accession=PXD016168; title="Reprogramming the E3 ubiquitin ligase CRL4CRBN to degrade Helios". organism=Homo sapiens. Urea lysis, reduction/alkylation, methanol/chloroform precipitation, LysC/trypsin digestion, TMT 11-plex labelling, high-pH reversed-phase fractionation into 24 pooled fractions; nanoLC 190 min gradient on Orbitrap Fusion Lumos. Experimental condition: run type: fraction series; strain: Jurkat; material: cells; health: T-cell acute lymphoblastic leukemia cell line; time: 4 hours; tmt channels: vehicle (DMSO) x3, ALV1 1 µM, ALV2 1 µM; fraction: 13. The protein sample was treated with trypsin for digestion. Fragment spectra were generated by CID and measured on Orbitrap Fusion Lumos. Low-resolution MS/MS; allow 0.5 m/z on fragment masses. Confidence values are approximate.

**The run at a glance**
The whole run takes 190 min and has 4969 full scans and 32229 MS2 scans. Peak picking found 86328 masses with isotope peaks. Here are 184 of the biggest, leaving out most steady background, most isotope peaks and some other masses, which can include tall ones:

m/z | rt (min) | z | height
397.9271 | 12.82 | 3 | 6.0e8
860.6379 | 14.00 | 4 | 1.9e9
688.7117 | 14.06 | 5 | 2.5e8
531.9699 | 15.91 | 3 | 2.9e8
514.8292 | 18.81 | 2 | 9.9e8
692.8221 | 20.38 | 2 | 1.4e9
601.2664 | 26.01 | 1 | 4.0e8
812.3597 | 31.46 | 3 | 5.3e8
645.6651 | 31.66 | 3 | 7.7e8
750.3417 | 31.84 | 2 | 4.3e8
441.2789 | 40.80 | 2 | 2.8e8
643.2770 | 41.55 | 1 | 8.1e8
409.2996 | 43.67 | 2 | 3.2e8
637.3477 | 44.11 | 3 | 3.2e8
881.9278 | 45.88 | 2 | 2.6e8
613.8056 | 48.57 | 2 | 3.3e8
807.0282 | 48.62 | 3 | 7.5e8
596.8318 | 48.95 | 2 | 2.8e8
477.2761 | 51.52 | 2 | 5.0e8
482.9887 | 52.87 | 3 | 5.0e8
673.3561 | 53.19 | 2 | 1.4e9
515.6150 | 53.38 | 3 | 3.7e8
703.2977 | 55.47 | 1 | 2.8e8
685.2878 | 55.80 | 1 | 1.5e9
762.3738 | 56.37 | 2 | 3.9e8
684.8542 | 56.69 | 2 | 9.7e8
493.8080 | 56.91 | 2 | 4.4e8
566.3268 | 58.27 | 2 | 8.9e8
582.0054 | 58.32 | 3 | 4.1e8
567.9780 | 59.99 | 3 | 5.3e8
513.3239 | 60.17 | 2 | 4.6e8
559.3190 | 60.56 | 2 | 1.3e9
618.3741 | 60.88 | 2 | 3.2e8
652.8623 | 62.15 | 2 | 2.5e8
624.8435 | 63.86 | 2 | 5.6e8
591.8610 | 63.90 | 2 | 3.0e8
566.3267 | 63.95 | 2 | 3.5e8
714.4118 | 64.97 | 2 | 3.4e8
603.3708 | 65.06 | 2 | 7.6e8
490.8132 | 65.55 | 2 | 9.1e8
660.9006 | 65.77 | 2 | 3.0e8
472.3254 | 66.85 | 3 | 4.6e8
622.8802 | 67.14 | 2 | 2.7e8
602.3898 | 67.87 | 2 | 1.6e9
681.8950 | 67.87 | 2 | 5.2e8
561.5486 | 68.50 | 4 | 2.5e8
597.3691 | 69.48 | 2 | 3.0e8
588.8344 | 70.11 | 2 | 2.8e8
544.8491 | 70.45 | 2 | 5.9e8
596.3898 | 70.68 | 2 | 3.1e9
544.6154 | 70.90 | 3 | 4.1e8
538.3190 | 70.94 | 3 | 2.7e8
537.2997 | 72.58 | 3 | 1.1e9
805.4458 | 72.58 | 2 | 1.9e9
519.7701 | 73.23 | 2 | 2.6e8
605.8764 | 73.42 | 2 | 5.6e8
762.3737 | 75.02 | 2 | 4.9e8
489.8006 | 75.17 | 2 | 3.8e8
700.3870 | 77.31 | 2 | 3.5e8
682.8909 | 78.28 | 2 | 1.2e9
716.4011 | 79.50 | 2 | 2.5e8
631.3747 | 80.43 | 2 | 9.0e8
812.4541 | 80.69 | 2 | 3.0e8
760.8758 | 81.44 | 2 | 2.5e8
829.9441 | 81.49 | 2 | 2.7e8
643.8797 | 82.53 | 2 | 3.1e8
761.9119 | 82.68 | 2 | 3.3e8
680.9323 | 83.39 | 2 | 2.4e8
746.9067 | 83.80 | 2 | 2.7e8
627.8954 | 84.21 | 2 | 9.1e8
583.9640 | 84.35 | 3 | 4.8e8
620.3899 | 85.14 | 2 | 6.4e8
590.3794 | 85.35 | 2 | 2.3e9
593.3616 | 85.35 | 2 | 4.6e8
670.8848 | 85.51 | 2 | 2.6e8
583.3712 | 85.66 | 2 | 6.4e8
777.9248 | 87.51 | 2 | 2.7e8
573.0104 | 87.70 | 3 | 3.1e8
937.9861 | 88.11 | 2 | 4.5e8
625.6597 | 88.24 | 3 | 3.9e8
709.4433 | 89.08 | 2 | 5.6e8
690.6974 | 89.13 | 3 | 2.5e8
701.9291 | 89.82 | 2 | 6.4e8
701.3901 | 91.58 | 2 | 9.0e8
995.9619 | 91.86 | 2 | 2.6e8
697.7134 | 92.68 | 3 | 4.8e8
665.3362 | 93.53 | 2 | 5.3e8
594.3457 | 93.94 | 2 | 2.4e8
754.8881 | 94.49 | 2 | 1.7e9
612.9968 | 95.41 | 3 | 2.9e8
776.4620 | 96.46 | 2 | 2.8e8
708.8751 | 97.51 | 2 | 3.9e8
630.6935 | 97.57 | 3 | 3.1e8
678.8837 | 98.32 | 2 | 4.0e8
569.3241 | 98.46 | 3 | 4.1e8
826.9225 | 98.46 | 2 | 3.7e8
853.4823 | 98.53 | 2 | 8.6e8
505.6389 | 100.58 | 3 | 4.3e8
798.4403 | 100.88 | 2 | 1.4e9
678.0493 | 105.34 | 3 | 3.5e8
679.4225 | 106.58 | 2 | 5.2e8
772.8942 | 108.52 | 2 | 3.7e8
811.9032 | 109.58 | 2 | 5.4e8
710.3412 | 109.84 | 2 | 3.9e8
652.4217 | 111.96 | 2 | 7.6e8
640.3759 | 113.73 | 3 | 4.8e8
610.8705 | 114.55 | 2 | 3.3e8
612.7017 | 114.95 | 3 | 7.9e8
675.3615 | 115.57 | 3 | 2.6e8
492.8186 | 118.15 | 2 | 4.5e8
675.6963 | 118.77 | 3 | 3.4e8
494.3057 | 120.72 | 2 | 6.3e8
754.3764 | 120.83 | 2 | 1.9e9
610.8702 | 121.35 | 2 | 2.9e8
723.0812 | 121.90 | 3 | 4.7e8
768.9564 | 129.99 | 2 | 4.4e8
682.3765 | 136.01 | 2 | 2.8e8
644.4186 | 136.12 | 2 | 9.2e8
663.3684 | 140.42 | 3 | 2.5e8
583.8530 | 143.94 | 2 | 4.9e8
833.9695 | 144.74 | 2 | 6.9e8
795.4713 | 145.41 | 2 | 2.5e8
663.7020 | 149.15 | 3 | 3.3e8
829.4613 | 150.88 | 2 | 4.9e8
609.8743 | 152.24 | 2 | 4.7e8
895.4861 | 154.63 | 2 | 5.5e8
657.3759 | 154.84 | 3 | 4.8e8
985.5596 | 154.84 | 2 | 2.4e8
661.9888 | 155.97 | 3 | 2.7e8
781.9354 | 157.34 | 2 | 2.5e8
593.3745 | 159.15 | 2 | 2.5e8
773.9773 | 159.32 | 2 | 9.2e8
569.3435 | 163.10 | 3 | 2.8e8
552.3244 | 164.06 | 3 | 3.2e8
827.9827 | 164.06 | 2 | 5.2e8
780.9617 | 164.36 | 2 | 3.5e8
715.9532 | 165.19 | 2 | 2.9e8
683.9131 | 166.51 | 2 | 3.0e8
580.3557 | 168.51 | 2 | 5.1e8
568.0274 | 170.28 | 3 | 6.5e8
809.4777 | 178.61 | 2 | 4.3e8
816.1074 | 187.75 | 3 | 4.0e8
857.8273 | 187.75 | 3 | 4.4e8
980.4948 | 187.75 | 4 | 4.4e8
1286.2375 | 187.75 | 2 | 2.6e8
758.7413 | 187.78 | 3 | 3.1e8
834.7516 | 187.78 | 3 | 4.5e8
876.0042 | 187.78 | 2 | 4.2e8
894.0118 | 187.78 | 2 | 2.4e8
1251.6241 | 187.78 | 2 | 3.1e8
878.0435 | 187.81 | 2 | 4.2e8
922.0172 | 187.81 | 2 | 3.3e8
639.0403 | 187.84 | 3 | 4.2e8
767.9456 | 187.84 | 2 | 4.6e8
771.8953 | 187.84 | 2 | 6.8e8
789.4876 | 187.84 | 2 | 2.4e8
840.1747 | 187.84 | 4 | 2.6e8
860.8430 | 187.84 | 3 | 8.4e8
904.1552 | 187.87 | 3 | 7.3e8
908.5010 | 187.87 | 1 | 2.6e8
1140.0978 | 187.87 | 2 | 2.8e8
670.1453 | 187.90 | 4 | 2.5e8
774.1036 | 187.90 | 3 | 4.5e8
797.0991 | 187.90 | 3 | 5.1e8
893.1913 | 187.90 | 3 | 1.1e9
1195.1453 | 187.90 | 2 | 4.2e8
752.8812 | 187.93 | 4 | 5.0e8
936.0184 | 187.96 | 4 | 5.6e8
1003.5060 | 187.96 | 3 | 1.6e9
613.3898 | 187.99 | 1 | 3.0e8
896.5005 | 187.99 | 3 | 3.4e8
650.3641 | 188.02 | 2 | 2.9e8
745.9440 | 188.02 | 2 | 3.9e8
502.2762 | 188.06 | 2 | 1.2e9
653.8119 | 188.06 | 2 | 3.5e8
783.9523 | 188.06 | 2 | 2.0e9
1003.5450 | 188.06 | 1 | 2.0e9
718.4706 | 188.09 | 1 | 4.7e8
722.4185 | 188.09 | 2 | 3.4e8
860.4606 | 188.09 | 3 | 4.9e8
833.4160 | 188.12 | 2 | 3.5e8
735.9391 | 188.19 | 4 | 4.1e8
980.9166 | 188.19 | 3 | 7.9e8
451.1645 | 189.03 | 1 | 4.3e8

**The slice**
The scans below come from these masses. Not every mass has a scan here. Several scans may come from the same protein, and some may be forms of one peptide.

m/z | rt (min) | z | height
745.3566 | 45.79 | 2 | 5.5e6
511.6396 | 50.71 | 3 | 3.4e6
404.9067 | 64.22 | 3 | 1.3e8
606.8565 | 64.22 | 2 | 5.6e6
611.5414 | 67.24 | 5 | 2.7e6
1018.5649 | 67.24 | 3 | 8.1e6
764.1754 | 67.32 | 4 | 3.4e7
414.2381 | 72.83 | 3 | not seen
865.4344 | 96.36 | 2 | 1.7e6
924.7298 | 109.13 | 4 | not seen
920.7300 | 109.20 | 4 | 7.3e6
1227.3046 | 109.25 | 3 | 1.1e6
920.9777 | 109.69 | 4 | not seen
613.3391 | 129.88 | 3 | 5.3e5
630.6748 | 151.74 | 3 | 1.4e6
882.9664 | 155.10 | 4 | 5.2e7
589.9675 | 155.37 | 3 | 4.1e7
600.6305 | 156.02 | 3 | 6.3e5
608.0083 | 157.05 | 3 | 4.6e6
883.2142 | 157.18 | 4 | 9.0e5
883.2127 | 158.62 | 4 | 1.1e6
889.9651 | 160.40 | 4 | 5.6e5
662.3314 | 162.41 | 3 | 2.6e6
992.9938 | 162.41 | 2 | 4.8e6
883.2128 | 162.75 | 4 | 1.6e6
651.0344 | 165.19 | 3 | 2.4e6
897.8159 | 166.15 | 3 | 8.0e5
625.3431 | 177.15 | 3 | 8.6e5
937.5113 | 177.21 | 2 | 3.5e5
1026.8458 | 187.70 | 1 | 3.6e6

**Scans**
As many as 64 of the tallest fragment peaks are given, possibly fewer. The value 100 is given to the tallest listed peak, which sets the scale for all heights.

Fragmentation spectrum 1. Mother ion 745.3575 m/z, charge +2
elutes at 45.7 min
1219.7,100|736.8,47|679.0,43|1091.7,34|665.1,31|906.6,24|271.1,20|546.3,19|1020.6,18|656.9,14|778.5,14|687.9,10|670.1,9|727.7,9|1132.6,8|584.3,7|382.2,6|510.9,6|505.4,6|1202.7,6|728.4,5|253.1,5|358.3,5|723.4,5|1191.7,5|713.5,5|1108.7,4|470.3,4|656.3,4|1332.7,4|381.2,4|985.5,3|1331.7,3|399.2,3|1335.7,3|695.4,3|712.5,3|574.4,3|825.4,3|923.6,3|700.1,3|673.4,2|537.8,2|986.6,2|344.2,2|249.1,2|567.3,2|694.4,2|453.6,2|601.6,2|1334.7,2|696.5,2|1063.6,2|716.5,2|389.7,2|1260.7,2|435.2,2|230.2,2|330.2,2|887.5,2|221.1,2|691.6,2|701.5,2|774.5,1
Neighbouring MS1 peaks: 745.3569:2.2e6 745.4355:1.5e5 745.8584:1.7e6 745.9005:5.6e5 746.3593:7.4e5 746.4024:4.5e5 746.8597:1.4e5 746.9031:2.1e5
First choice: [+229.1629]-QFC[+57.0215]LQNAQHD
ID confidence: high, 99%
Other contenders: none close
From: Guanine nucleotide-binding protein G(I)/G(S)/G(O) subunit gamma-5B (GNG5B, A0A804HLA8) (or a close relative)
Peak identities: b8 1219.7, parent-H2O++ 736.8, b9++ 679.0, b7 1091.7, b5 906.6, y2 271.1, b6 1020.6, b4 778.5, b9-H2O++ 670.1, y9 1132.6, y5 584.3, y3-NH3 382.2, b2 505.4, b8-NH3 1202.7, y2-H2O 253.1, b1 358.3, a8 1191.7, y4 470.3, y3-H2O 381.2, y8 985.5, y3 399.2, y6-NH3 695.4, y6 712.5, y7 825.4, y8 M+1 986.6, y5-NH3 567.3

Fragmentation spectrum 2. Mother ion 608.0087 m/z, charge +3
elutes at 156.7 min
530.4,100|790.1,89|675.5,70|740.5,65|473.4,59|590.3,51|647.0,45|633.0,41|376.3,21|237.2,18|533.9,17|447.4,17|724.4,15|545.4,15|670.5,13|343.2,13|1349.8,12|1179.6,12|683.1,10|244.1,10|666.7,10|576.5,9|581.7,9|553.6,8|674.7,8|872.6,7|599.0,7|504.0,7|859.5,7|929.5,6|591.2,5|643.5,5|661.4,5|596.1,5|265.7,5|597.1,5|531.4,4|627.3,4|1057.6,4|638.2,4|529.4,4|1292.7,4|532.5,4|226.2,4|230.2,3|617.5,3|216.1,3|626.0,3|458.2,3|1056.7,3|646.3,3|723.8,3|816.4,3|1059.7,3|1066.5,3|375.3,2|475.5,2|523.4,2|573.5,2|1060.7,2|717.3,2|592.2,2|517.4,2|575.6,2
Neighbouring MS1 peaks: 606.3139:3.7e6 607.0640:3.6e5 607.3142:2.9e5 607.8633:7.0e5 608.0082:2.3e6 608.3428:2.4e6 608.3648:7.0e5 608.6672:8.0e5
First choice: NEVDMQVLHLLGPK[+229.1629]
ID confidence: high, 99%
Other contenders: none close
From: Glutamine--tRNA ligase (QARS1, P47897)
Peak identities: y3 530.4, y12++ 790.1, b12++ 675.5, y11++ 740.5, y2 473.4, b10++ 590.3, b11++ 647.0, y1 376.3, y2++ 237.2, b9++ 533.9, y6++ 447.4, b3 343.2, b12 1349.8, b10 1179.6, y10++ 683.1, b2 244.1, b12-H2O++ or b12-NH3++ 666.7, b10-H2O++ or b10-NH3++ 581.7, y8++ 553.6, y7++ 504.0, b8 929.5, y4 643.5, y3++ 265.7, y3 M+1 531.4, b11 1292.7, b2-H2O 226.2, y9++ 617.5, a2 216.1, b4 458.2, b7 816.4, b9 1066.5, b6 717.3

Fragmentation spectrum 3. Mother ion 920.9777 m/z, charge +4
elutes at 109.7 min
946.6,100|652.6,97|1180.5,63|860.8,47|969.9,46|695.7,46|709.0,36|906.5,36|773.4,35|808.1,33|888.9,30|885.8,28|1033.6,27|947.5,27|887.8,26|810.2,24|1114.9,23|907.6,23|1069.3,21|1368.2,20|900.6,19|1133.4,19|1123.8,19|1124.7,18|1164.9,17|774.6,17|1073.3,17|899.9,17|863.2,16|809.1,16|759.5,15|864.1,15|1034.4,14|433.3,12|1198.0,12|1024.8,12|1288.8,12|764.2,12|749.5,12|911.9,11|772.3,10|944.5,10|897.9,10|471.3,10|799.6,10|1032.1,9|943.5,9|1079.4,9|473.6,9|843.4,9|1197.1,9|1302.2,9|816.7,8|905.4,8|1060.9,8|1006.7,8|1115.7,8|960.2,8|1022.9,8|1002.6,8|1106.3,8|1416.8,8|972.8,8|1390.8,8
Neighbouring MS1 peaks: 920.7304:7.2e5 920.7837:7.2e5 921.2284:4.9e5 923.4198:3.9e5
First choice: [+229.1629]-NTNTINN[+0.9840]GTQQQAQSMTTTIK[+229.1629]PGDDWK[+229.1629]
ID confidence: medium, 65%
Other contenders: [+229.1629]-N[+0.9840]TNTINNGTQQQAQSMTTTIK[+229.1629]PGDDWK[+229.1629], very low, 10%; [+229.1629]-NTNTIN[+0.9840]NGTQQQAQSMTTTIK[+229.1629]PGDDWK[+229.1629], very low, 10%; [+229.1629]-NTN[+0.9840]TINNGTQQQAQSMTTTIK[+229.1629]PGDDWK[+229.1629], very low, 5%
From: Probable ATP-dependent RNA helicase DDX6 (DDX6, P26196)
Peak identities for the leading candidate: y6 946.6, y7++ 652.6, b20-H2O++ 1180.5, y11++ 860.8, y13++ 969.9, y8++ or b11++ 709.0, b5 773.4, b13++ 808.1, y14++ 1033.6, y6 M+1 947.5, y10++ 810.2, y15++ 1069.3, b21++ 1368.2, y16++ or b19++ 1133.4, b5 M+1 774.6, y9++ 759.5, b10 1288.8, b13-H2O++ 799.6, b17++ 1032.1, y17++ 1197.1, b17-H2O++ 1022.9, b7 1002.6

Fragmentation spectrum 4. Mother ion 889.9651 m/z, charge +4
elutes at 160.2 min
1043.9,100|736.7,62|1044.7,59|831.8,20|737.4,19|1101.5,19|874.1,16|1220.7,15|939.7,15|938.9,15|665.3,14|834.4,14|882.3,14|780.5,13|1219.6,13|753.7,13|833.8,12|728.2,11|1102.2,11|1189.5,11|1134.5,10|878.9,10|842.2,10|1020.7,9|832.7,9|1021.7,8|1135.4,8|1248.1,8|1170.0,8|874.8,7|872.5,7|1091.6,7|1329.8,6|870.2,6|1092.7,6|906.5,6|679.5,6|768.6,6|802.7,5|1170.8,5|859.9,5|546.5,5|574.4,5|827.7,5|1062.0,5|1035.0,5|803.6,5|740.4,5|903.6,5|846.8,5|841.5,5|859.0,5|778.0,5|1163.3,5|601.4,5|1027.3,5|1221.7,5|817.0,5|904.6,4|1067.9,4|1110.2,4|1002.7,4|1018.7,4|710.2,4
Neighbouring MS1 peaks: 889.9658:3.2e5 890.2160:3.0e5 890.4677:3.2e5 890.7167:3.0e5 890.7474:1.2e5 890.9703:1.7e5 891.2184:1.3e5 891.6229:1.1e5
First choice: [+229.1629]-QFC[+57.0215]LQNAQHDPLLTGVSS[+27.9949]STNPFRPQK[+229.1629]
ID confidence: very low, 25%
Other contenders: [+229.1629]-QFC[+57.0215]LQNAQHDPLLTGVS[+27.9949]SSTNPFRPQK[+229.1629], very low, 25%; [+229.1629]-QFC[+57.0215]LQNAQHDPLLTGVSSS[+27.9949]TNPFRPQK[+229.1629], very low, 25%; [+229.1629]-QFC[+57.0215]LQNAQHDPLLTGVSSST[+27.9949]NPFRPQK[+229.1629], very low, 15%
From: Guanine nucleotide-binding protein G(I)/G(S)/G(O) subunit gamma-5B (GNG5B, A0A804HLA8) (or a close relative)
Peak identities for the leading candidate: y17++ 1043.9, b10++ 736.7, y13++ 831.8, y18++ 1101.5, b14-H2O++ 939.7, y15++ 938.9, b3 665.3, y14++ 882.3, b8 1219.6, y11++ 753.7, b6 1020.7, b7 1091.6, b7 M+1 1092.7, b5 906.5, y4-NH3 740.4, y3 601.4

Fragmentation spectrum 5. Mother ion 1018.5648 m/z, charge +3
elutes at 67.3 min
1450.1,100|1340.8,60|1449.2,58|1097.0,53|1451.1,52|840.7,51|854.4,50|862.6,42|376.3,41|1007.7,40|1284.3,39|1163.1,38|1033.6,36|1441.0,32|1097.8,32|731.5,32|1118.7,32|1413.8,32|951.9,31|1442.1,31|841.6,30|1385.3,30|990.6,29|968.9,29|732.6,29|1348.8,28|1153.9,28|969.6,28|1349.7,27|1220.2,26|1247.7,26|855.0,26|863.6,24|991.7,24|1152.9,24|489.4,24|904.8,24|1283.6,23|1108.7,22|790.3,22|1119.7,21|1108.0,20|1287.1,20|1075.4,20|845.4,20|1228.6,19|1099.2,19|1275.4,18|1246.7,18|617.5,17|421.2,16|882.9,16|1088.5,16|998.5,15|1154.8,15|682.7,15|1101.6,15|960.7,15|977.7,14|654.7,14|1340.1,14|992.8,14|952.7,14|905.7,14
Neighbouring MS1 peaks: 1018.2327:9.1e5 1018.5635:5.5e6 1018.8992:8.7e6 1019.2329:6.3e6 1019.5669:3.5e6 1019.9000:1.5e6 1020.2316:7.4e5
First choice: [+229.1629]-GPVK[+229.1629]PTGGPGGGGTQTQQQMNQLK[+229.1629]
ID confidence: high, 99%
Other contenders: none close
From: Probable ATP-dependent RNA helicase DDX6 (DDX6, P26196)
Peak identities: b19++ 1097.0, b4 840.7, b15++ 854.4, y5 862.6, y1 376.3, y4 731.5, y7 1118.7, y16++ 951.9, b4 M+1 841.6, y6 990.6, b17++ 968.9, y5 M+1 863.6, b8 1152.9, y2 489.4, b16++ 904.8, b22++ 1283.6, b14++ 790.3, y7 M+1 1119.7, y20++ 1108.0, y8 1246.7, y3 617.5, b11++ 682.7, b23++ 1340.1

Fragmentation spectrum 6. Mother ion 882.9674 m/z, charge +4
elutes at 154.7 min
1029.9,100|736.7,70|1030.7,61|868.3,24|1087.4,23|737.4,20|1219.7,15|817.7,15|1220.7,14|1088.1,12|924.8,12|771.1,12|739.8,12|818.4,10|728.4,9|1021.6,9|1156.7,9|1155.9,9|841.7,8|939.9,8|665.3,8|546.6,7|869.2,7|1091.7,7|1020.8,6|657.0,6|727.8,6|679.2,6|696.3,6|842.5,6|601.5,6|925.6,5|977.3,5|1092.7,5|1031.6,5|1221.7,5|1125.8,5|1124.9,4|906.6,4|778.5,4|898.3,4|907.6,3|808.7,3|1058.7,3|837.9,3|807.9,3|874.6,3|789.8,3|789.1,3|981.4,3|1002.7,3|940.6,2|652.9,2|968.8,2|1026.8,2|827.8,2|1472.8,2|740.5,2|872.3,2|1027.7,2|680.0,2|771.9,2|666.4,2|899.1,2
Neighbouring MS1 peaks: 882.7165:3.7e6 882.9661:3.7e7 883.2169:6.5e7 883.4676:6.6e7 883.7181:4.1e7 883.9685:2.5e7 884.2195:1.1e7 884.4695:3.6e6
Compared with scan 1, the neutral mass is about 2039.14 Da heavier. The peaks in common include that scan's b4, b5 and b7.
First choice: [+229.1629]-QFC[+57.0215]LQNAQHDPLLTGVSSSTNPFRPQK[+229.1629]
ID confidence: high, 99%
Other contenders: none close
From: Guanine nucleotide-binding protein G(I)/G(S)/G(O) subunit gamma-5B (GNG5B, A0A804HLA8) (or a close relative)
Peak identities: y17++ 1029.9, b10++ 736.7, y14++ 868.3, y18++ 1087.4, b8 or y20++ 1219.7, y13++ 817.7, y15++ 924.8, y19+++ 771.1, y11++ or y4-H2O 739.8, y19++ 1155.9, b3 665.3, b7 1091.7, y3 601.5, b7 M+1 1092.7, b5 906.6, b4 778.5, b13++ 898.3, b16++ 1026.8, b3 M+1 666.4

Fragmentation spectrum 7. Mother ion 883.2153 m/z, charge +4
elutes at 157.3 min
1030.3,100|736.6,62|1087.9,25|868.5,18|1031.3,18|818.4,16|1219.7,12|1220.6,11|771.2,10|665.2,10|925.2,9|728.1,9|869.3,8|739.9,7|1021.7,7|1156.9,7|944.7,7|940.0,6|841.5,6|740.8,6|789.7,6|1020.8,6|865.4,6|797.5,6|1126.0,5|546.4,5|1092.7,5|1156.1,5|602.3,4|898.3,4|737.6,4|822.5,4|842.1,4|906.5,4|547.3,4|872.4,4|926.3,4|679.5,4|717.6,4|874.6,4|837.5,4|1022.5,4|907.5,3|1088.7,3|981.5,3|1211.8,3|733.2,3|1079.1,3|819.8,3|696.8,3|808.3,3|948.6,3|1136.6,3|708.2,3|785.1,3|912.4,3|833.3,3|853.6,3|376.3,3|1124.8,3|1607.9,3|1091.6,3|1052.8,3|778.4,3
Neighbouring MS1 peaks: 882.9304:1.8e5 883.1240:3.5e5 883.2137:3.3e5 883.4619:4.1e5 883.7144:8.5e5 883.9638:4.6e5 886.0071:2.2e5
Relative to scan 6, this peptide measures about 0.99 Da heavier. Shared peaks include that scan's b10++, b13++, y14++, y15++, y17++, y18++, y19++ and y19+++.
First choice: [+229.1629]-QFC[+57.0215]LQNAQHDPLLTGVSSSTNPFRPQ[+0.9840]K[+229.1629]
ID confidence: fairly high, 90%
Other contenders: [+229.1629]-QFC[+57.0215]LQNAQHDPLLTGVSSSTN[+0.9840]PFRPQK[+229.1629], very low, 5%
From: Guanine nucleotide-binding protein G(I)/G(S)/G(O) subunit gamma-5B (GNG5B, A0A804HLA8) (or a close relative)
Peak identities for the leading candidate: y17++ 1030.3, b10++ 736.6, y18++ 1087.9, y14++ 868.5, y13++ 818.4, b8 1219.7, b8 M+1 1220.6, y19+++ 771.2, b3 665.2, y15++ 925.2, b12++ 841.5, y19++ 1156.1, y3 602.3, b13++ 898.3, b5 906.5, b14++ 948.6, b11++ 785.1, y1 376.3, b7 1091.6, b4 778.4

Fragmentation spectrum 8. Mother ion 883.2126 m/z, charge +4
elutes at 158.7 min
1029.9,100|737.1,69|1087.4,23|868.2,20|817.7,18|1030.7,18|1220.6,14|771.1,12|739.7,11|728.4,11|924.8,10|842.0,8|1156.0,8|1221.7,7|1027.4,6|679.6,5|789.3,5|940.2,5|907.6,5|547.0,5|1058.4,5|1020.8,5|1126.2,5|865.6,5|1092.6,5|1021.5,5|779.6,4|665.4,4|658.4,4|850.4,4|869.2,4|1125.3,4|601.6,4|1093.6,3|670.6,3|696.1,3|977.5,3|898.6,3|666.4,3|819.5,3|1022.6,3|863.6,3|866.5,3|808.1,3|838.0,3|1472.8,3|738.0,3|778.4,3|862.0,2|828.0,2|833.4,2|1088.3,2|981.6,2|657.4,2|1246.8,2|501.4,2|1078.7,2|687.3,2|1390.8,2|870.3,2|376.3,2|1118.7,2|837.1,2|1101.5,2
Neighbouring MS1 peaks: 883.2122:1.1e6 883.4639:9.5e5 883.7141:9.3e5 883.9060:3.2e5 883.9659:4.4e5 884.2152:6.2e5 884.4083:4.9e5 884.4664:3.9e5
First choice: [+229.1629]-QFC[+57.0215]LQ[+0.9840]NAQHDPLLTGVSSSTNPFRPQK[+229.1629]
ID confidence: low, 40%
Other contenders: [+229.1629]-Q[+0.9840]FC[+57.0215]LQNAQHDPLLTGVSSSTNPFRPQK[+229.1629], very low, 30%; [+229.1629]-QFC[+57.0215]LQN[+0.9840]AQHDPLLTGVSSSTNPFRPQK[+229.1629], very low, 25%
From: Guanine nucleotide-binding protein G(I)/G(S)/G(O) subunit gamma-5B (GNG5B, A0A804HLA8) (or a close relative)
Peak identities for the leading candidate: y17++ 1029.9, b10++ 737.1, y18++ 1087.4, y14++ 868.2, y13++ 817.7, b8 1220.6, y19+++ 771.1, y11++ 739.7, y15++ 924.8, b12++ 842.0, y19++ 1156.0, b8 M+1 1221.7, b5 907.6, b7 1092.6, b6 1021.5, b3 665.4, y3 601.6, b7 M+1 1093.6, b13++ 898.6, b6 M+1 1022.6, b10 1472.8, b4 778.4, y10 1390.8, y1 376.3

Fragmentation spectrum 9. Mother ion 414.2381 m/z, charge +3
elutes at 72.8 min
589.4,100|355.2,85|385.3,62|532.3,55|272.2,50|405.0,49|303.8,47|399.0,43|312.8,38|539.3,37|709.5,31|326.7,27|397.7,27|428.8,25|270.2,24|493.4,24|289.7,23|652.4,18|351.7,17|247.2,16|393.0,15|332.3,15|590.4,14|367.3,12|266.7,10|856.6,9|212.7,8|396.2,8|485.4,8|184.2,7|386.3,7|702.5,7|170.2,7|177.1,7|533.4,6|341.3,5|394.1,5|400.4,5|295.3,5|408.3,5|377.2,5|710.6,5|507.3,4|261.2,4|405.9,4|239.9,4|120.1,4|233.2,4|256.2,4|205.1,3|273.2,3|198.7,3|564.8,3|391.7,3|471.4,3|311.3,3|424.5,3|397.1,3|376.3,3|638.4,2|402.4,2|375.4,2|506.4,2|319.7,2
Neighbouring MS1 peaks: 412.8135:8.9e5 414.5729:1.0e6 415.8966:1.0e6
First choice: [+229.1629]-HGS[+27.9949]LGFLPR
ID confidence: fairly high, 90%
Other contenders: none close
From: Large ribosomal subunit protein uL3 (RPL3, P39023)
Peak identities: y5 589.4, b5++ 355.2, y3 385.3, y4 532.3, y2 272.2, b3 539.3, b5 709.5, b4++ 326.7, b6++ or y8-H2O++ 428.8, b3++ 270.2, b4 652.4, y6++ 351.7, y5 M+1 590.4, b1 367.3, y4++ 266.7, b6 856.6, b2++ 212.7, b7++ 485.4, y3 M+1 386.3, y6 702.5, y4 M+1 533.4, y5++ 295.3, b5 M+1 710.6, imm F 120.1

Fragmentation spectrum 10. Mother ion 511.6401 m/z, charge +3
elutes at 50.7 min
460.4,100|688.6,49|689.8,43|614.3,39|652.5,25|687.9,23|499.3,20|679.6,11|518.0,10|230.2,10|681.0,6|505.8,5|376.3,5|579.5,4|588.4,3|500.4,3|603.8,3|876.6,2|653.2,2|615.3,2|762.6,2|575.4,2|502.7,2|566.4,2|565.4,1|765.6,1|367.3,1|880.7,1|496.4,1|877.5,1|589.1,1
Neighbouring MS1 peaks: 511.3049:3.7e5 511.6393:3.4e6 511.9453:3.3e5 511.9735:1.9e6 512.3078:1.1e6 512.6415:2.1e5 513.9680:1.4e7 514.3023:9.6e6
First choice: [+229.1629]-PGDDWK[+229.1629]K[+229.1629]
ID confidence: high, 99%
Other contenders: none close
From: Probable ATP-dependent RNA helicase DDX6 (DDX6, P26196)
Peak identities: y3++ 460.4, b4 614.3, b3 499.3, y4++ 518.0, parent-H2O+++ 505.8, y1 376.3, b6++ 579.5, b3 M+1 500.4, y6++ 603.8, b4 M+1 615.3

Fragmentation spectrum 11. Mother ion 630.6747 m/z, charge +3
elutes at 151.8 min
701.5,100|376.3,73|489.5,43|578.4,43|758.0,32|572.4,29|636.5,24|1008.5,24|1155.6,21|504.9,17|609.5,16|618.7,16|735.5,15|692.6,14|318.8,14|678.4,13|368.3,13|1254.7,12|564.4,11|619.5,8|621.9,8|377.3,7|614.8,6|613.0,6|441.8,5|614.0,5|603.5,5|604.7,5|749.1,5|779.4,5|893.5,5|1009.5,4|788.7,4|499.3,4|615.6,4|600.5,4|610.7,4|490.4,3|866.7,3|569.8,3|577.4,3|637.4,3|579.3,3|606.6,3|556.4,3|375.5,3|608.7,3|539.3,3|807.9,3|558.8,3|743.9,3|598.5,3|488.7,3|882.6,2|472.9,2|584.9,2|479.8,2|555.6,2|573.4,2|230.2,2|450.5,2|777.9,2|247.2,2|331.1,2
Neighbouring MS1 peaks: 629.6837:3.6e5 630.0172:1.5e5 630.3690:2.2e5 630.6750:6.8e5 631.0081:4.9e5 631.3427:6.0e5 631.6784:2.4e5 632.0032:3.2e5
First choice: [+229.1629]-YGEVTNDFVM[+15.9949]LK[+229.1629]
ID confidence: high, 99%
Other contenders: none close
From: Large ribosomal subunit protein uL3 (RPL3, P39023)
Peak identities: b10++ 701.5, y1 376.3, y2 489.5, b8++ 578.4, b11++ 758.0, y3 636.5, b7 1008.5, b8 1155.6, b7++ 504.9, y4 735.5, b10-H2O++ 692.6, y3++ 318.8, b4 678.4, y4++ 368.3, b9 1254.7, y1 M+1 377.3, y5++ 441.8, b5 779.4, b6 893.5, b7 M+1 1009.5, y6++ 499.3, y2 M+1 490.4, y3 M+1 637.4, y7++ 556.4, y5 882.6

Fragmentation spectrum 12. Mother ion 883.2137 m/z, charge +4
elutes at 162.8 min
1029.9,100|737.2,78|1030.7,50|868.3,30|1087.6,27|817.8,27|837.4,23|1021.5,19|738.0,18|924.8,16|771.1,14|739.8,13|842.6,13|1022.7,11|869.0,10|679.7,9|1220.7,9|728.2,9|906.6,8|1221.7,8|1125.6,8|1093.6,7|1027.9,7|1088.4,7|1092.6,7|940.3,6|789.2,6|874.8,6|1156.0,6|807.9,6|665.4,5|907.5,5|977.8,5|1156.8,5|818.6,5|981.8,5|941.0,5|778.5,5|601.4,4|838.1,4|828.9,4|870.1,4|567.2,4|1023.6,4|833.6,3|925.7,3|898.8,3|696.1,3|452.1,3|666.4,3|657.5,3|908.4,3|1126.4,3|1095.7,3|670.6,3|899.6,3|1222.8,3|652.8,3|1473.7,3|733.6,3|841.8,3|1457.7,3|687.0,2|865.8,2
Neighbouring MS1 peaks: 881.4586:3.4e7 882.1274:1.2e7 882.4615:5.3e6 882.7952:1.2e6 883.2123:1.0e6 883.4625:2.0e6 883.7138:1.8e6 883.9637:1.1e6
Same precursor as scan 7, but 5 min later. A modification may sit on another residue here, which would move the fragments between the two sites. Shared peaks include scan 7's b3, b4, b5, y14++, y15++, y17++, y18++ and y19+++.
First choice: [+229.1629]-QFC[+57.0215]LQN[+0.9840]AQHDPLLTGVSSSTNPFRPQK[+229.1629]
ID confidence: medium, 65%
Other contenders: [+229.1629]-QFC[+57.0215]LQ[+0.9840]NAQHDPLLTGVSSSTNPFRPQK[+229.1629], very low, 25%; [+229.1629]-Q[+0.9840]FC[+57.0215]LQNAQHDPLLTGVSSSTNPFRPQK[+229.1629], very low, 5%
From: Guanine nucleotide-binding protein G(I)/G(S)/G(O) subunit gamma-5B (GNG5B, A0A804HLA8) (or a close relative)
Peak identities for the leading candidate: y17++ 1029.9, b10++ 737.2, y14++ 868.3, y18++ 1087.6, y13++ 817.8, y21+++ 837.4, b6 1021.5, y15++ 924.8, y19+++ 771.1, b6 M+1 1022.7, b9++ 679.7, b8 1220.7, b5 906.6, b8 M+1 1221.7, b7 1092.6, b3 665.4, b5 M+1 907.5, b4 778.5, y3 601.4

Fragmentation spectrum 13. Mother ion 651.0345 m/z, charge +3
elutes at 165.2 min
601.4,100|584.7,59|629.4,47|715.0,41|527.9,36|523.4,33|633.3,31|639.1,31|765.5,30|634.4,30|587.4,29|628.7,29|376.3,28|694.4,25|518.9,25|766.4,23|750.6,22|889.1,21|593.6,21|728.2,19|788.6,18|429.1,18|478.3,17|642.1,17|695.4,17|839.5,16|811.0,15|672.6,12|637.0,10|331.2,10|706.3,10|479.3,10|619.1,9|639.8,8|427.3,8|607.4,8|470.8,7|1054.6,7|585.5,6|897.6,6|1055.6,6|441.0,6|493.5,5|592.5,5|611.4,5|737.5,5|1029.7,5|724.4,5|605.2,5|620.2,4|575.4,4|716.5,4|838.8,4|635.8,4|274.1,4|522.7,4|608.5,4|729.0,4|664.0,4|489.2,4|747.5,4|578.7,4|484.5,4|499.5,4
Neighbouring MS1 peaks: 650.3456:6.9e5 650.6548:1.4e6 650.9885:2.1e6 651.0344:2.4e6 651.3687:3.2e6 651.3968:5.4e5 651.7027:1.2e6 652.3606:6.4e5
First choice: [+229.1629]-MIHLESNFVQFK[+229.1629]
ID confidence: high, 99%
Other contenders: none close
From: Trafficking protein particle complex subunit 10 (TRAPPC10, P48553)
Peak identities: b8++ 601.4, b10++ 715.0, b7++ 527.9, y2 523.4, y1 376.3, b7-H2O++ 518.9, y4 750.6, b11++ 788.6, b9-H2O++ 642.1, b5++ 427.3, b6++ 470.8, b7 1054.6, y5 897.6, b3 611.4, b4 724.4

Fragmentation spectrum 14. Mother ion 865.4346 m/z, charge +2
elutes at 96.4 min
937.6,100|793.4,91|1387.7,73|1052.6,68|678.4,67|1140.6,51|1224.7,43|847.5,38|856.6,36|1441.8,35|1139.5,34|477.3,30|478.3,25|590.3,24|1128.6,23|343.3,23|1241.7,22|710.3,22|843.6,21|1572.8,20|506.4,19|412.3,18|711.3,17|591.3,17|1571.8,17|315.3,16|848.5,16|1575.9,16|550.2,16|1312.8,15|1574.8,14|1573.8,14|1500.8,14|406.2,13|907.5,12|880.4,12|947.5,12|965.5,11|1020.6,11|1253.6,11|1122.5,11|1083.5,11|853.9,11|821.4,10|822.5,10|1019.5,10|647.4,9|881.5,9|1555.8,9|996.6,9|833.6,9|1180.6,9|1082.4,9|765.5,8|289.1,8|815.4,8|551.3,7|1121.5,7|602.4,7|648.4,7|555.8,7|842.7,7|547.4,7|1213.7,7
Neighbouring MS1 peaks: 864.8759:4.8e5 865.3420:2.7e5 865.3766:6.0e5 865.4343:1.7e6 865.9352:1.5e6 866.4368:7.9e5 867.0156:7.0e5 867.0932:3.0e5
First choice: [+229.1629]-LYGDDATYLAEGGR
ID confidence: high, 99%
Other contenders: none close
From: Rho guanine nucleotide exchange factor TIAM1 (TIAM1, Q13009)
Peak identities: y9 937.6, b5 793.4, y13 1387.7, y10 1052.6, b4 678.4, y12 1224.7, parent-H2O++ 856.6, b11 1441.8, b8 1128.6, b1 343.3, b9 1241.7, b2 506.4, a1 315.3, b10 1312.8, b7-H2O 947.5, b7 965.5, b13 1555.8, y7 765.5, y3 289.1, y6 602.4, a9 1213.7

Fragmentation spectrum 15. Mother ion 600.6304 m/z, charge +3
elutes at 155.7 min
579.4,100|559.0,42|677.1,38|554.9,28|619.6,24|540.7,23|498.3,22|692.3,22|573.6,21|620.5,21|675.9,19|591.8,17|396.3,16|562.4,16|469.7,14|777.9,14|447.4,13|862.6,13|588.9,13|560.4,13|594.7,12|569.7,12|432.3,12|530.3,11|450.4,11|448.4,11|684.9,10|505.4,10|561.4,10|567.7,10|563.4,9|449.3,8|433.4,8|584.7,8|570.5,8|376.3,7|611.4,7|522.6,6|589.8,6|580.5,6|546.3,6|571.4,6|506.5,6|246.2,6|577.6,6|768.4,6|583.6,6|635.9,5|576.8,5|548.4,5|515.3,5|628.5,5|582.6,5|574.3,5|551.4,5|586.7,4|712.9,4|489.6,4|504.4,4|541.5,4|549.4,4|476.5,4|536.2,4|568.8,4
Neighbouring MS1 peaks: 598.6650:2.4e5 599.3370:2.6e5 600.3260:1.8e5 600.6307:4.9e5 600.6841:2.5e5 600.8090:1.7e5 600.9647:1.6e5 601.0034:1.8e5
First choice: [+229.1629]-YHFNM[+15.9949]GLLM[+15.9949]GEAR
ID confidence: high, 99%
Other contenders: none close
From: Glutamine--tRNA ligase (QARS1, P47897)
Peak identities: y5 579.4, b7++ 554.9, b6++ 498.3, y6 692.3, b9-H2O++ 675.9, b4++ 396.3, y10++ 562.4, b5++ 469.7, b11++ 777.9, y8 862.6, parent-H2O+++ 594.7, y4 432.3, b2 530.3, b9++ 684.9, y9++ 505.4, b8++ 611.4, y5 M+1 580.5, y2 246.2, y11++ 635.9

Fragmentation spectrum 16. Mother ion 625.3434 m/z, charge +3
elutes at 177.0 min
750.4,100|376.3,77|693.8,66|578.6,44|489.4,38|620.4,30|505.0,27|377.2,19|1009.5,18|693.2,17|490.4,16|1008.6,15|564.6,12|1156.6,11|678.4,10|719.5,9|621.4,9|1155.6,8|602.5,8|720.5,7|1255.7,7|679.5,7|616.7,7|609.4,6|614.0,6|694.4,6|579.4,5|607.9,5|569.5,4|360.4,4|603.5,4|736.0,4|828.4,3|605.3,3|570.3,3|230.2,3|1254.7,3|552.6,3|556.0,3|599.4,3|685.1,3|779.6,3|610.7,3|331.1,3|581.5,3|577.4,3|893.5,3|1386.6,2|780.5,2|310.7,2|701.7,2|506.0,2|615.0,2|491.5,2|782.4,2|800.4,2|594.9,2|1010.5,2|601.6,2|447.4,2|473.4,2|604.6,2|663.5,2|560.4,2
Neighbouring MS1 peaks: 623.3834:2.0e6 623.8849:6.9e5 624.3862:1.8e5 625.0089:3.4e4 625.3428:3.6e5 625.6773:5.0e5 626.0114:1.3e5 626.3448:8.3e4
Against scan 11, the neutral mass is about 15.99 Da lighter. Shared peaks include scan 11's b6, b7, b7++, b8, b8++, b9, y1 and y2. Shifted by that mass, divided by the ion's charge: scan 11's b10++ to 693.8, y3 to 620.4, y3++ to 310.7, y4 to 719.5, y4++ to 360.4.
First choice: [+229.1629]-YGEVTNDFVMLK[+229.1629]
ID confidence: high, 99%
Other contenders: none close
From: Large ribosomal subunit protein uL3 (RPL3, P39023)
Peak identities: y1 376.3, b10++ 693.8, b8++ 578.6, y2 489.4, y3 620.4, b7++ 505.0, y1 M+1 377.2, y2 M+1 490.4, b7 1008.6, b4 678.4, y4 719.5, y3 M+1 621.4, b8 1155.6, y3-H2O 602.5, y4++ 360.4, b9 1254.7, b5 779.6, b6 893.5, y3++ 310.7, b6++ 447.4

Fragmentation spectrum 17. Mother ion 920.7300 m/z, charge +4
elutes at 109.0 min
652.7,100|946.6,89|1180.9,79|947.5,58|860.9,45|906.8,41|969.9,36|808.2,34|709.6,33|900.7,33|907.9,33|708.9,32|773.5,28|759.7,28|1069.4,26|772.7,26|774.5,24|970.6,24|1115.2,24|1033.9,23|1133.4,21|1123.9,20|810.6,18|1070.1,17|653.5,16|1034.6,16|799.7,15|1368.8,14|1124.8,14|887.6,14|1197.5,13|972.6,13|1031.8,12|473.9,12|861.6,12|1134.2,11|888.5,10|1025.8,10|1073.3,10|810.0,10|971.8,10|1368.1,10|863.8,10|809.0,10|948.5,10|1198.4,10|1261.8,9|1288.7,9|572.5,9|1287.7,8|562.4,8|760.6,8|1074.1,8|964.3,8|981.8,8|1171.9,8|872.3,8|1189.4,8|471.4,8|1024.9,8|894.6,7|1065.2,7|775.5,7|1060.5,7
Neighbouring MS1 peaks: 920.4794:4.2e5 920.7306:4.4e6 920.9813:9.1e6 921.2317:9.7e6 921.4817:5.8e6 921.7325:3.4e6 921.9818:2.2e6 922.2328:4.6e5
First choice: [+229.1629]-NTNTINNGTQQQAQSMTTTIK[+229.1629]PGDDWK[+229.1629]
ID confidence: high, 99%
Other contenders: none close
From: Probable ATP-dependent RNA helicase DDX6 (DDX6, P26196)
Peak identities: y7++ 652.7, y6 946.6, y6 M+1 947.5, y11++ 860.9, b15-H2O++ 906.8, y13++ or y22+++ 969.9, b13++ 808.2, b5 773.5, y15++ 1069.4, y14++ 1033.9, y16++ 1133.4, b6 887.6, y17++ 1197.5, b17++ 1031.8, y6++ 473.9, y10++ 810.0, b21++ 1368.1, b10 1287.7, y2 562.4, b14++ 872.3, b20++ 1189.4

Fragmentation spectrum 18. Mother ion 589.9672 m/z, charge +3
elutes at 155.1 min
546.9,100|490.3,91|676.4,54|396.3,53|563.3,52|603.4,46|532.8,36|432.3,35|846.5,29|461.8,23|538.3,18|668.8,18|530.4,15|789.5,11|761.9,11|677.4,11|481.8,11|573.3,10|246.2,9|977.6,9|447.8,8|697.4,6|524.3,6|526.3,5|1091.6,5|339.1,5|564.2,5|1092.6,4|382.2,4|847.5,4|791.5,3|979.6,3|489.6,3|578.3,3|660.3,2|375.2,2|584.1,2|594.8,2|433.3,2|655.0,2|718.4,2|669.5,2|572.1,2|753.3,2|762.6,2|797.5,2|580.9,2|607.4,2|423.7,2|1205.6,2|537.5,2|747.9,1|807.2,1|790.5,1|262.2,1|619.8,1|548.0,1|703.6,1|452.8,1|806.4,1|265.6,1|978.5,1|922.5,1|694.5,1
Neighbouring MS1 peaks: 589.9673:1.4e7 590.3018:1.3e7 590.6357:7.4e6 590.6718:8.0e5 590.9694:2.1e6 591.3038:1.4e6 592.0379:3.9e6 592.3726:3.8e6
Compared with scan 15, this peptide measures about 31.99 Da lighter. Recurring here: scan 15's b2, b4++, y2 and y4. Moved by the same mass, divided by the ion's charge: scan 15's b9++ to 668.8, b11++ to 761.9, y9++ to 489.6.
First choice: [+229.1629]-YHFNMGLLMGEAR
ID confidence: high, 99%
Other contenders: none close
From: Glutamine--tRNA ligase (QARS1, P47897)
Peak identities: b6++ 490.3, y6 676.4, b4++ 396.3, y5 563.3, b8++ 603.4, y4 432.3, y8 846.5, b5++ 461.8, b9++ 668.8, b2 530.4, y7 789.5, b11++ 761.9, y2 246.2, y9 977.6, b10++ 697.4, y10 1091.6, y5 M+1 564.2, b7 1092.6, y8 M+1 847.5, b4 791.5, b6 979.6, y9++ 489.6, y3 375.2, parent-H2O+++ 584.1, y4 M+1 433.3, b8 1205.6, y7 M+1 790.5, y9 M+1 978.5, b5 922.5

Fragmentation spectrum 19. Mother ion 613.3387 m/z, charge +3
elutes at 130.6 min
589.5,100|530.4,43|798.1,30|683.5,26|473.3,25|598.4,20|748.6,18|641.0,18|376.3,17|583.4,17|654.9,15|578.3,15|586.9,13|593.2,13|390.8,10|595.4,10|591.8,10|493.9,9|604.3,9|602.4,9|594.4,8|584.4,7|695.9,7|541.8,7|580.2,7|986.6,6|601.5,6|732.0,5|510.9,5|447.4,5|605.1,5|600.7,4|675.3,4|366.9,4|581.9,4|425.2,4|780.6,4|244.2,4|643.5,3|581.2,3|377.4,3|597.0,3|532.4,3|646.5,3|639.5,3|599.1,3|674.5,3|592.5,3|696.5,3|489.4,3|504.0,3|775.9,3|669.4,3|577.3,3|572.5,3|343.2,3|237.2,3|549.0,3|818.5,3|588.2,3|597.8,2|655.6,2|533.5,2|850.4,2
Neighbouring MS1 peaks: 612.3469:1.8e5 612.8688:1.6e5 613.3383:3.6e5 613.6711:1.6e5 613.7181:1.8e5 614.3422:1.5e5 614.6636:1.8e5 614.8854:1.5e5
Relative to scan 2, the neutral mass is about 15.99 Da heavier. Recurring here: scan 2's b2, b3, y1, y2, y3, y4 and y7++. Shifted by that mass, divided by the ion's charge: scan 2's b9++ to 541.8, b10++ to 598.4, b11++ to 654.9, b12++ to 683.5, y11++ to 748.6.
First choice: NEVDM[+15.9949]QVLHLLGPK[+229.1629]
ID confidence: high, 99%
Other contenders: none close
From: Glutamine--tRNA ligase (QARS1, P47897)
Peak identities: b10-H2O++ 589.5, y3 530.4, y12++ 798.1, b12++ 683.5, y2 473.3, b10++ 598.4, y11++ 748.6, y1 376.3, b11++ 654.9, b9++ 541.8, b13++ 732.0, b2 244.2, y4 643.5, y1 M+1 377.4, y7++ 504.0, b3 343.2, b5-NH3 588.2

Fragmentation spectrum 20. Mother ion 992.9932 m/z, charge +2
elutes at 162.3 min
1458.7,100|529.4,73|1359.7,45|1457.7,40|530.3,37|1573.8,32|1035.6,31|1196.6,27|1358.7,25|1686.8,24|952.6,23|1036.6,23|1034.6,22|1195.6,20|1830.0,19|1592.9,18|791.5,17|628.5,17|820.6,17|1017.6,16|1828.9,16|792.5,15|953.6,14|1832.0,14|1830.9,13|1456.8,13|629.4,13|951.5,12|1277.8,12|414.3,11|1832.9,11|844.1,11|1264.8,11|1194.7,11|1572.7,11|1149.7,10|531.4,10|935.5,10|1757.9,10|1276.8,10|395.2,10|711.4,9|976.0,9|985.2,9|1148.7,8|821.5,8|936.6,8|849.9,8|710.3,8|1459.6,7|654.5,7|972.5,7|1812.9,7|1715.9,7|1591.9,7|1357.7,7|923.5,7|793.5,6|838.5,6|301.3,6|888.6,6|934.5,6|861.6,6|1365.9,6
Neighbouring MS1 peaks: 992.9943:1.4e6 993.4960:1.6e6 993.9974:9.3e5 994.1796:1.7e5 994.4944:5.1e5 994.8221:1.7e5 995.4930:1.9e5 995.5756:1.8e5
First choice: [+229.1629]-ALDVYC[+57.0215]PVQWEYGR
ID confidence: high, 99%
Other contenders: none close
From: Glutamine--tRNA ligase (QARS1, P47897)
Peak identities: b3 529.4, b11-NH3 1573.8, y8 1034.6, b5 791.5, b4 628.5, y6-H2O 820.6, y8-NH3 1017.6, y11 1456.8, b6 951.5, b2 414.3, y9 1194.7, b11-H2O 1572.7, y3 395.2, y5 710.3, y10 1357.7, a6 923.5, y6 838.5, b1 301.3, b6-NH3 934.5

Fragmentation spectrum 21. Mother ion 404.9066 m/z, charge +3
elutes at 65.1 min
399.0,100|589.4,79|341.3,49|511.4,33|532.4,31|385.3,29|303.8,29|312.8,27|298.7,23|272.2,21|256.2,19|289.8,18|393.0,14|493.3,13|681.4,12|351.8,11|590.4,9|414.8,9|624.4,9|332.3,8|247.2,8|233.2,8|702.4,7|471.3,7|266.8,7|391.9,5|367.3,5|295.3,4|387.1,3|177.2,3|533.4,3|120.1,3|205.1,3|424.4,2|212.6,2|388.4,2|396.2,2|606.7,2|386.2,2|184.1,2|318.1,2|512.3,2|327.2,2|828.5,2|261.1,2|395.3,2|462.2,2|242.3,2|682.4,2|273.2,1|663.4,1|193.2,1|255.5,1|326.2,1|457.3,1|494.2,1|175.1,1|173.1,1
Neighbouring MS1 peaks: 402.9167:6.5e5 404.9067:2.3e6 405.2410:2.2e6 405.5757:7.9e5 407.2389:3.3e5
Relative to scan 9, the neutral mass is about 27.99 Da lighter. The peaks in common include scan 9's y2, y3, y4, y4++, y5, y5++, y6 and y6++. Moved by the same mass, divided by the ion's charge: that scan's b3 to 511.4, b3++ to 256.2, b4 to 624.4, b4++ to 312.8, b5 to 681.4.
First choice: [+229.1629]-HGSLGFLPR
ID confidence: high, 99%
Other contenders: none close
From: Large ribosomal subunit protein uL3 (RPL3, P39023)
Peak identities: parent-H2O+++ 399.0, y5 589.4, b5++ 341.3, b3 511.4, y4 532.4, y3 385.3, b4-H2O++ 303.8, b4++ 312.8, y2 272.2, b3++ 256.2, b3-H2O 493.3, b5 681.4, y6++ 351.8, y5 M+1 590.4, b6++ or y8-H2O++ 414.8, b4 624.4, b5-H2O++ 332.3, y6 702.4, b7++ 471.3, y4++ 266.8, y5++ 295.3, y4 M+1 533.4, imm F 120.1, b2 424.4, b2++ 212.6, b3 M+1 512.3, b5 M+1 682.4, b3-H2O M+1 494.2

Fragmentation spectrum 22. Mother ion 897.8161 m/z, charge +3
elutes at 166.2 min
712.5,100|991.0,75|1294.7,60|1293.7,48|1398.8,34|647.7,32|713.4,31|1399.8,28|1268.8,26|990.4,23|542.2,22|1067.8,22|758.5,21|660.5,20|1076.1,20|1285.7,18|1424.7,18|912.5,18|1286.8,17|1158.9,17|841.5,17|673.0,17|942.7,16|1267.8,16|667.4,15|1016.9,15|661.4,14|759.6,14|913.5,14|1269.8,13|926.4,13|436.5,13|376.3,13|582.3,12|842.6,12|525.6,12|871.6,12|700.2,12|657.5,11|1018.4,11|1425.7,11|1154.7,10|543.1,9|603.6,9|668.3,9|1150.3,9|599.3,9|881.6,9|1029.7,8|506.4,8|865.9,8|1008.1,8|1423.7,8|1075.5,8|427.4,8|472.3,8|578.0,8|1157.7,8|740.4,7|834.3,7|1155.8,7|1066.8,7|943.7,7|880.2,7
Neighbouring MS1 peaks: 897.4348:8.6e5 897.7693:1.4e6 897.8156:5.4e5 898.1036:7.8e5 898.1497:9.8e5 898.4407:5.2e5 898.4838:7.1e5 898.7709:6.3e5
First choice: [+229.1629]-ALQDTLASAGQIPFHAEPPETIR
ID confidence: high, 99%
Other contenders: none close
From: Disrupted in schizophrenia 1 protein (DISC1, Q9NRI5)
Peak identities: y6 712.5, y11 1293.7, b12 1398.8, y11++ 647.7, y6 M+1 713.4, b12 M+1 1399.8, b17++ 990.4, b5 758.5, b11 1285.7, y8 912.5, b11 M+1 1286.8, y7 841.5, b6 871.6, b12++ 700.2, b4 657.5, b15-H2O++ 881.6, b8 1029.7, y20++ 1075.5, b10 1157.7, b5-H2O 740.4, y20-H2O++ 1066.8

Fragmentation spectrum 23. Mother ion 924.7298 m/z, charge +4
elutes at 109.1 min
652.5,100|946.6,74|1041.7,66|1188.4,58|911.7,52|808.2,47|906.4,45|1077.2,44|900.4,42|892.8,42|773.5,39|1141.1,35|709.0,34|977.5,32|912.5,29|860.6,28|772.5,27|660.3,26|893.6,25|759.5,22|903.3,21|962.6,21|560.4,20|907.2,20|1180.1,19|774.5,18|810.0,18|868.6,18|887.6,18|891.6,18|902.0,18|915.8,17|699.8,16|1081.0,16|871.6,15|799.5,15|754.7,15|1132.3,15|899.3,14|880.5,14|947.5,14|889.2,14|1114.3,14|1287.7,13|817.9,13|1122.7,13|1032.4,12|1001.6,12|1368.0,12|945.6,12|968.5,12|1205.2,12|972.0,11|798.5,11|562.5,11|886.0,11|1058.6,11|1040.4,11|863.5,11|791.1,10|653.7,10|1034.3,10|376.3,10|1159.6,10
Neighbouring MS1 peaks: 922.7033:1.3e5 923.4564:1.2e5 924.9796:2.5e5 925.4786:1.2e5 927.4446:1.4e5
Compared with scan 17, this peptide measures about 16.00 Da heavier. Shared peaks include scan 17's b5, b6, b10, b13++, y2, y6, y10++ and y11++. Shifted by that mass, divided by the ion's charge: scan 17's y14++ to 1041.7, y15++ to 1077.2, y17++ to 1205.2.
First choice: [+229.1629]-NTNTINNGTQQQAQSM[+15.9949]TTTIK[+229.1629]PGDDWK[+229.1629]
ID confidence: high, 99%
Other contenders: none close
From: Probable ATP-dependent RNA helicase DDX6 (DDX6, P26196)
Peak identities: y7++ or y13+++ 652.5, y6 946.6, y14++ 1041.7, b20-H2O++ 1188.4, b13++ 808.2, b15-H2O++ 906.4, y15++ 1077.2, b5 773.5, y8++ 709.0, y13++ 977.5, y11++ 860.6, b4 660.3, y9++ 759.5, b5 M+1 774.5, y10++ 810.0, b6 887.6, b15++ 915.8, y20+++ 899.3, y6 M+1 947.5, b10 1287.7, b7 1001.6, y17++ 1205.2, y2 562.5, b8 1058.6, y1 376.3, b9 1159.6

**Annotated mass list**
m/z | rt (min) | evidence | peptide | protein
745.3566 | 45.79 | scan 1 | [+229.1629]-QFC[+57.0215]LQNAQHD | GNG5B (or a close relative)
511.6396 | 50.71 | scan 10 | [+229.1629]-PGDDWK[+229.1629]K[+229.1629] | DDX6
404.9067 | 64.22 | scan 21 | [+229.1629]-HGSLGFLPR | RPL3
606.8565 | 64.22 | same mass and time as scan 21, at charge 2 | [+229.1629]-HGSLGFLPR | RPL3
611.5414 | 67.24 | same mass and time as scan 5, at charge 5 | [+229.1629]-GPVK[+229.1629]PTGGPGGGGTQTQQQMNQLK[+229.1629] | DDX6
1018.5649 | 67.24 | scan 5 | [+229.1629]-GPVK[+229.1629]PTGGPGGGGTQTQQQMNQLK[+229.1629] | DDX6
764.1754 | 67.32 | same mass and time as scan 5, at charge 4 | [+229.1629]-GPVK[+229.1629]PTGGPGGGGTQTQQQMNQLK[+229.1629] | DDX6
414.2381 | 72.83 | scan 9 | [+229.1629]-HGS[+27.9949]LGFLPR | RPL3
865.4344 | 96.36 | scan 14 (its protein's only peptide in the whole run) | [+229.1629]-LYGDDATYLAEGGR | TIAM1 (rests on one peptide)
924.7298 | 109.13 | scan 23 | [+229.1629]-NTNTINNGTQQQAQSM[+15.9949]TTTIK[+229.1629]PGDDWK[+229.1629] | DDX6
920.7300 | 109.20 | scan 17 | [+229.1629]-NTNTINNGTQQQAQSMTTTIK[+229.1629]PGDDWK[+229.1629] | DDX6
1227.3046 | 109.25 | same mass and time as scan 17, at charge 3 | [+229.1629]-NTNTINNGTQQQAQSMTTTIK[+229.1629]PGDDWK[+229.1629] | DDX6
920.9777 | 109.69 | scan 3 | [+229.1629]-NTNTINN[+0.9840]GTQQQAQSMTTTIK[+229.1629]PGDDWK[+229.1629] (site uncertain) | DDX6
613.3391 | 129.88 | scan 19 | NEVDM[+15.9949]QVLHLLGPK[+229.1629] | QARS1
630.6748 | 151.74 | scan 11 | [+229.1629]-YGEVTNDFVM[+15.9949]LK[+229.1629] | RPL3
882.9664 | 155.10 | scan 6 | [+229.1629]-QFC[+57.0215]LQNAQHDPLLTGVSSSTNPFRPQK[+229.1629] | GNG5B (or a close relative)
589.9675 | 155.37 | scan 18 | [+229.1629]-YHFNMGLLMGEAR | QARS1
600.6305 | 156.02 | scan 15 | [+229.1629]-YHFNM[+15.9949]GLLM[+15.9949]GEAR | QARS1
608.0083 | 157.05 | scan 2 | NEVDMQVLHLLGPK[+229.1629] | QARS1
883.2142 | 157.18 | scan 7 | [+229.1629]-QFC[+57.0215]LQNAQHDPLLTGVSSSTNPFRPQ[+0.9840]K[+229.1629] (site uncertain) | GNG5B (or a close relative)
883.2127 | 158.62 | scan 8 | [+229.1629]-QFC[+57.0215]LQ[+0.9840]NAQHDPLLTGVSSSTNPFRPQK[+229.1629] (site uncertain) | GNG5B (or a close relative)
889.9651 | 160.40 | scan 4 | [+229.1629]-QFC[+57.0215]LQNAQHDPLLTGVSS[+27.9949]STNPFRPQK[+229.1629] (site uncertain) | GNG5B (or a close relative)
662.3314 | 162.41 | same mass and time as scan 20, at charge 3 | [+229.1629]-ALDVYC[+57.0215]PVQWEYGR | QARS1
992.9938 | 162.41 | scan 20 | [+229.1629]-ALDVYC[+57.0215]PVQWEYGR | QARS1
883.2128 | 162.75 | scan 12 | [+229.1629]-QFC[+57.0215]LQN[+0.9840]AQHDPLLTGVSSSTNPFRPQK[+229.1629] (site uncertain) | GNG5B (or a close relative)
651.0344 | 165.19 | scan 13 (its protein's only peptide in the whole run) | [+229.1629]-MIHLESNFVQFK[+229.1629] | TRAPPC10 (rests on one peptide)
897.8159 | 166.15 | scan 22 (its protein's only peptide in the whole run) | [+229.1629]-ALQDTLASAGQIPFHAEPPETIR | DISC1 (rests on one peptide)
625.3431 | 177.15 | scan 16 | [+229.1629]-YGEVTNDFVMLK[+229.1629] | RPL3
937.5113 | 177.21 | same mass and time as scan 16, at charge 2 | [+229.1629]-YGEVTNDFVMLK[+229.1629] | RPL3
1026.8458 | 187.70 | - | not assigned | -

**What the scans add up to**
- Scans 1, 4, 6, 7, 8 and 12: 2 peptides of Guanine nucleotide-binding protein G(I)/G(S)/G(O) subunit gamma-5B (GNG5B, A0A804HLA8). These scans cover residues 37-63 of its 68 residues. Each could also come from a close relative.
- Scans 2, 15, 18, 19 and 20: 3 peptides of Glutamine--tRNA ligase (QARS1, P47897). These scans cover residues 142-154, 167-180 and 473-486 of its 775 residues.
- Scans 3, 5, 10, 17 and 23: 3 peptides of Probable ATP-dependent RNA helicase DDX6 (DDX6, P26196). These scans cover residues 23-74 of its 483 residues.
- Scans 9, 11, 16 and 21: 2 peptides of Large ribosomal subunit protein uL3 (RPL3, P39023). These scans cover residues 11-19 and 323-334 of its 403 residues.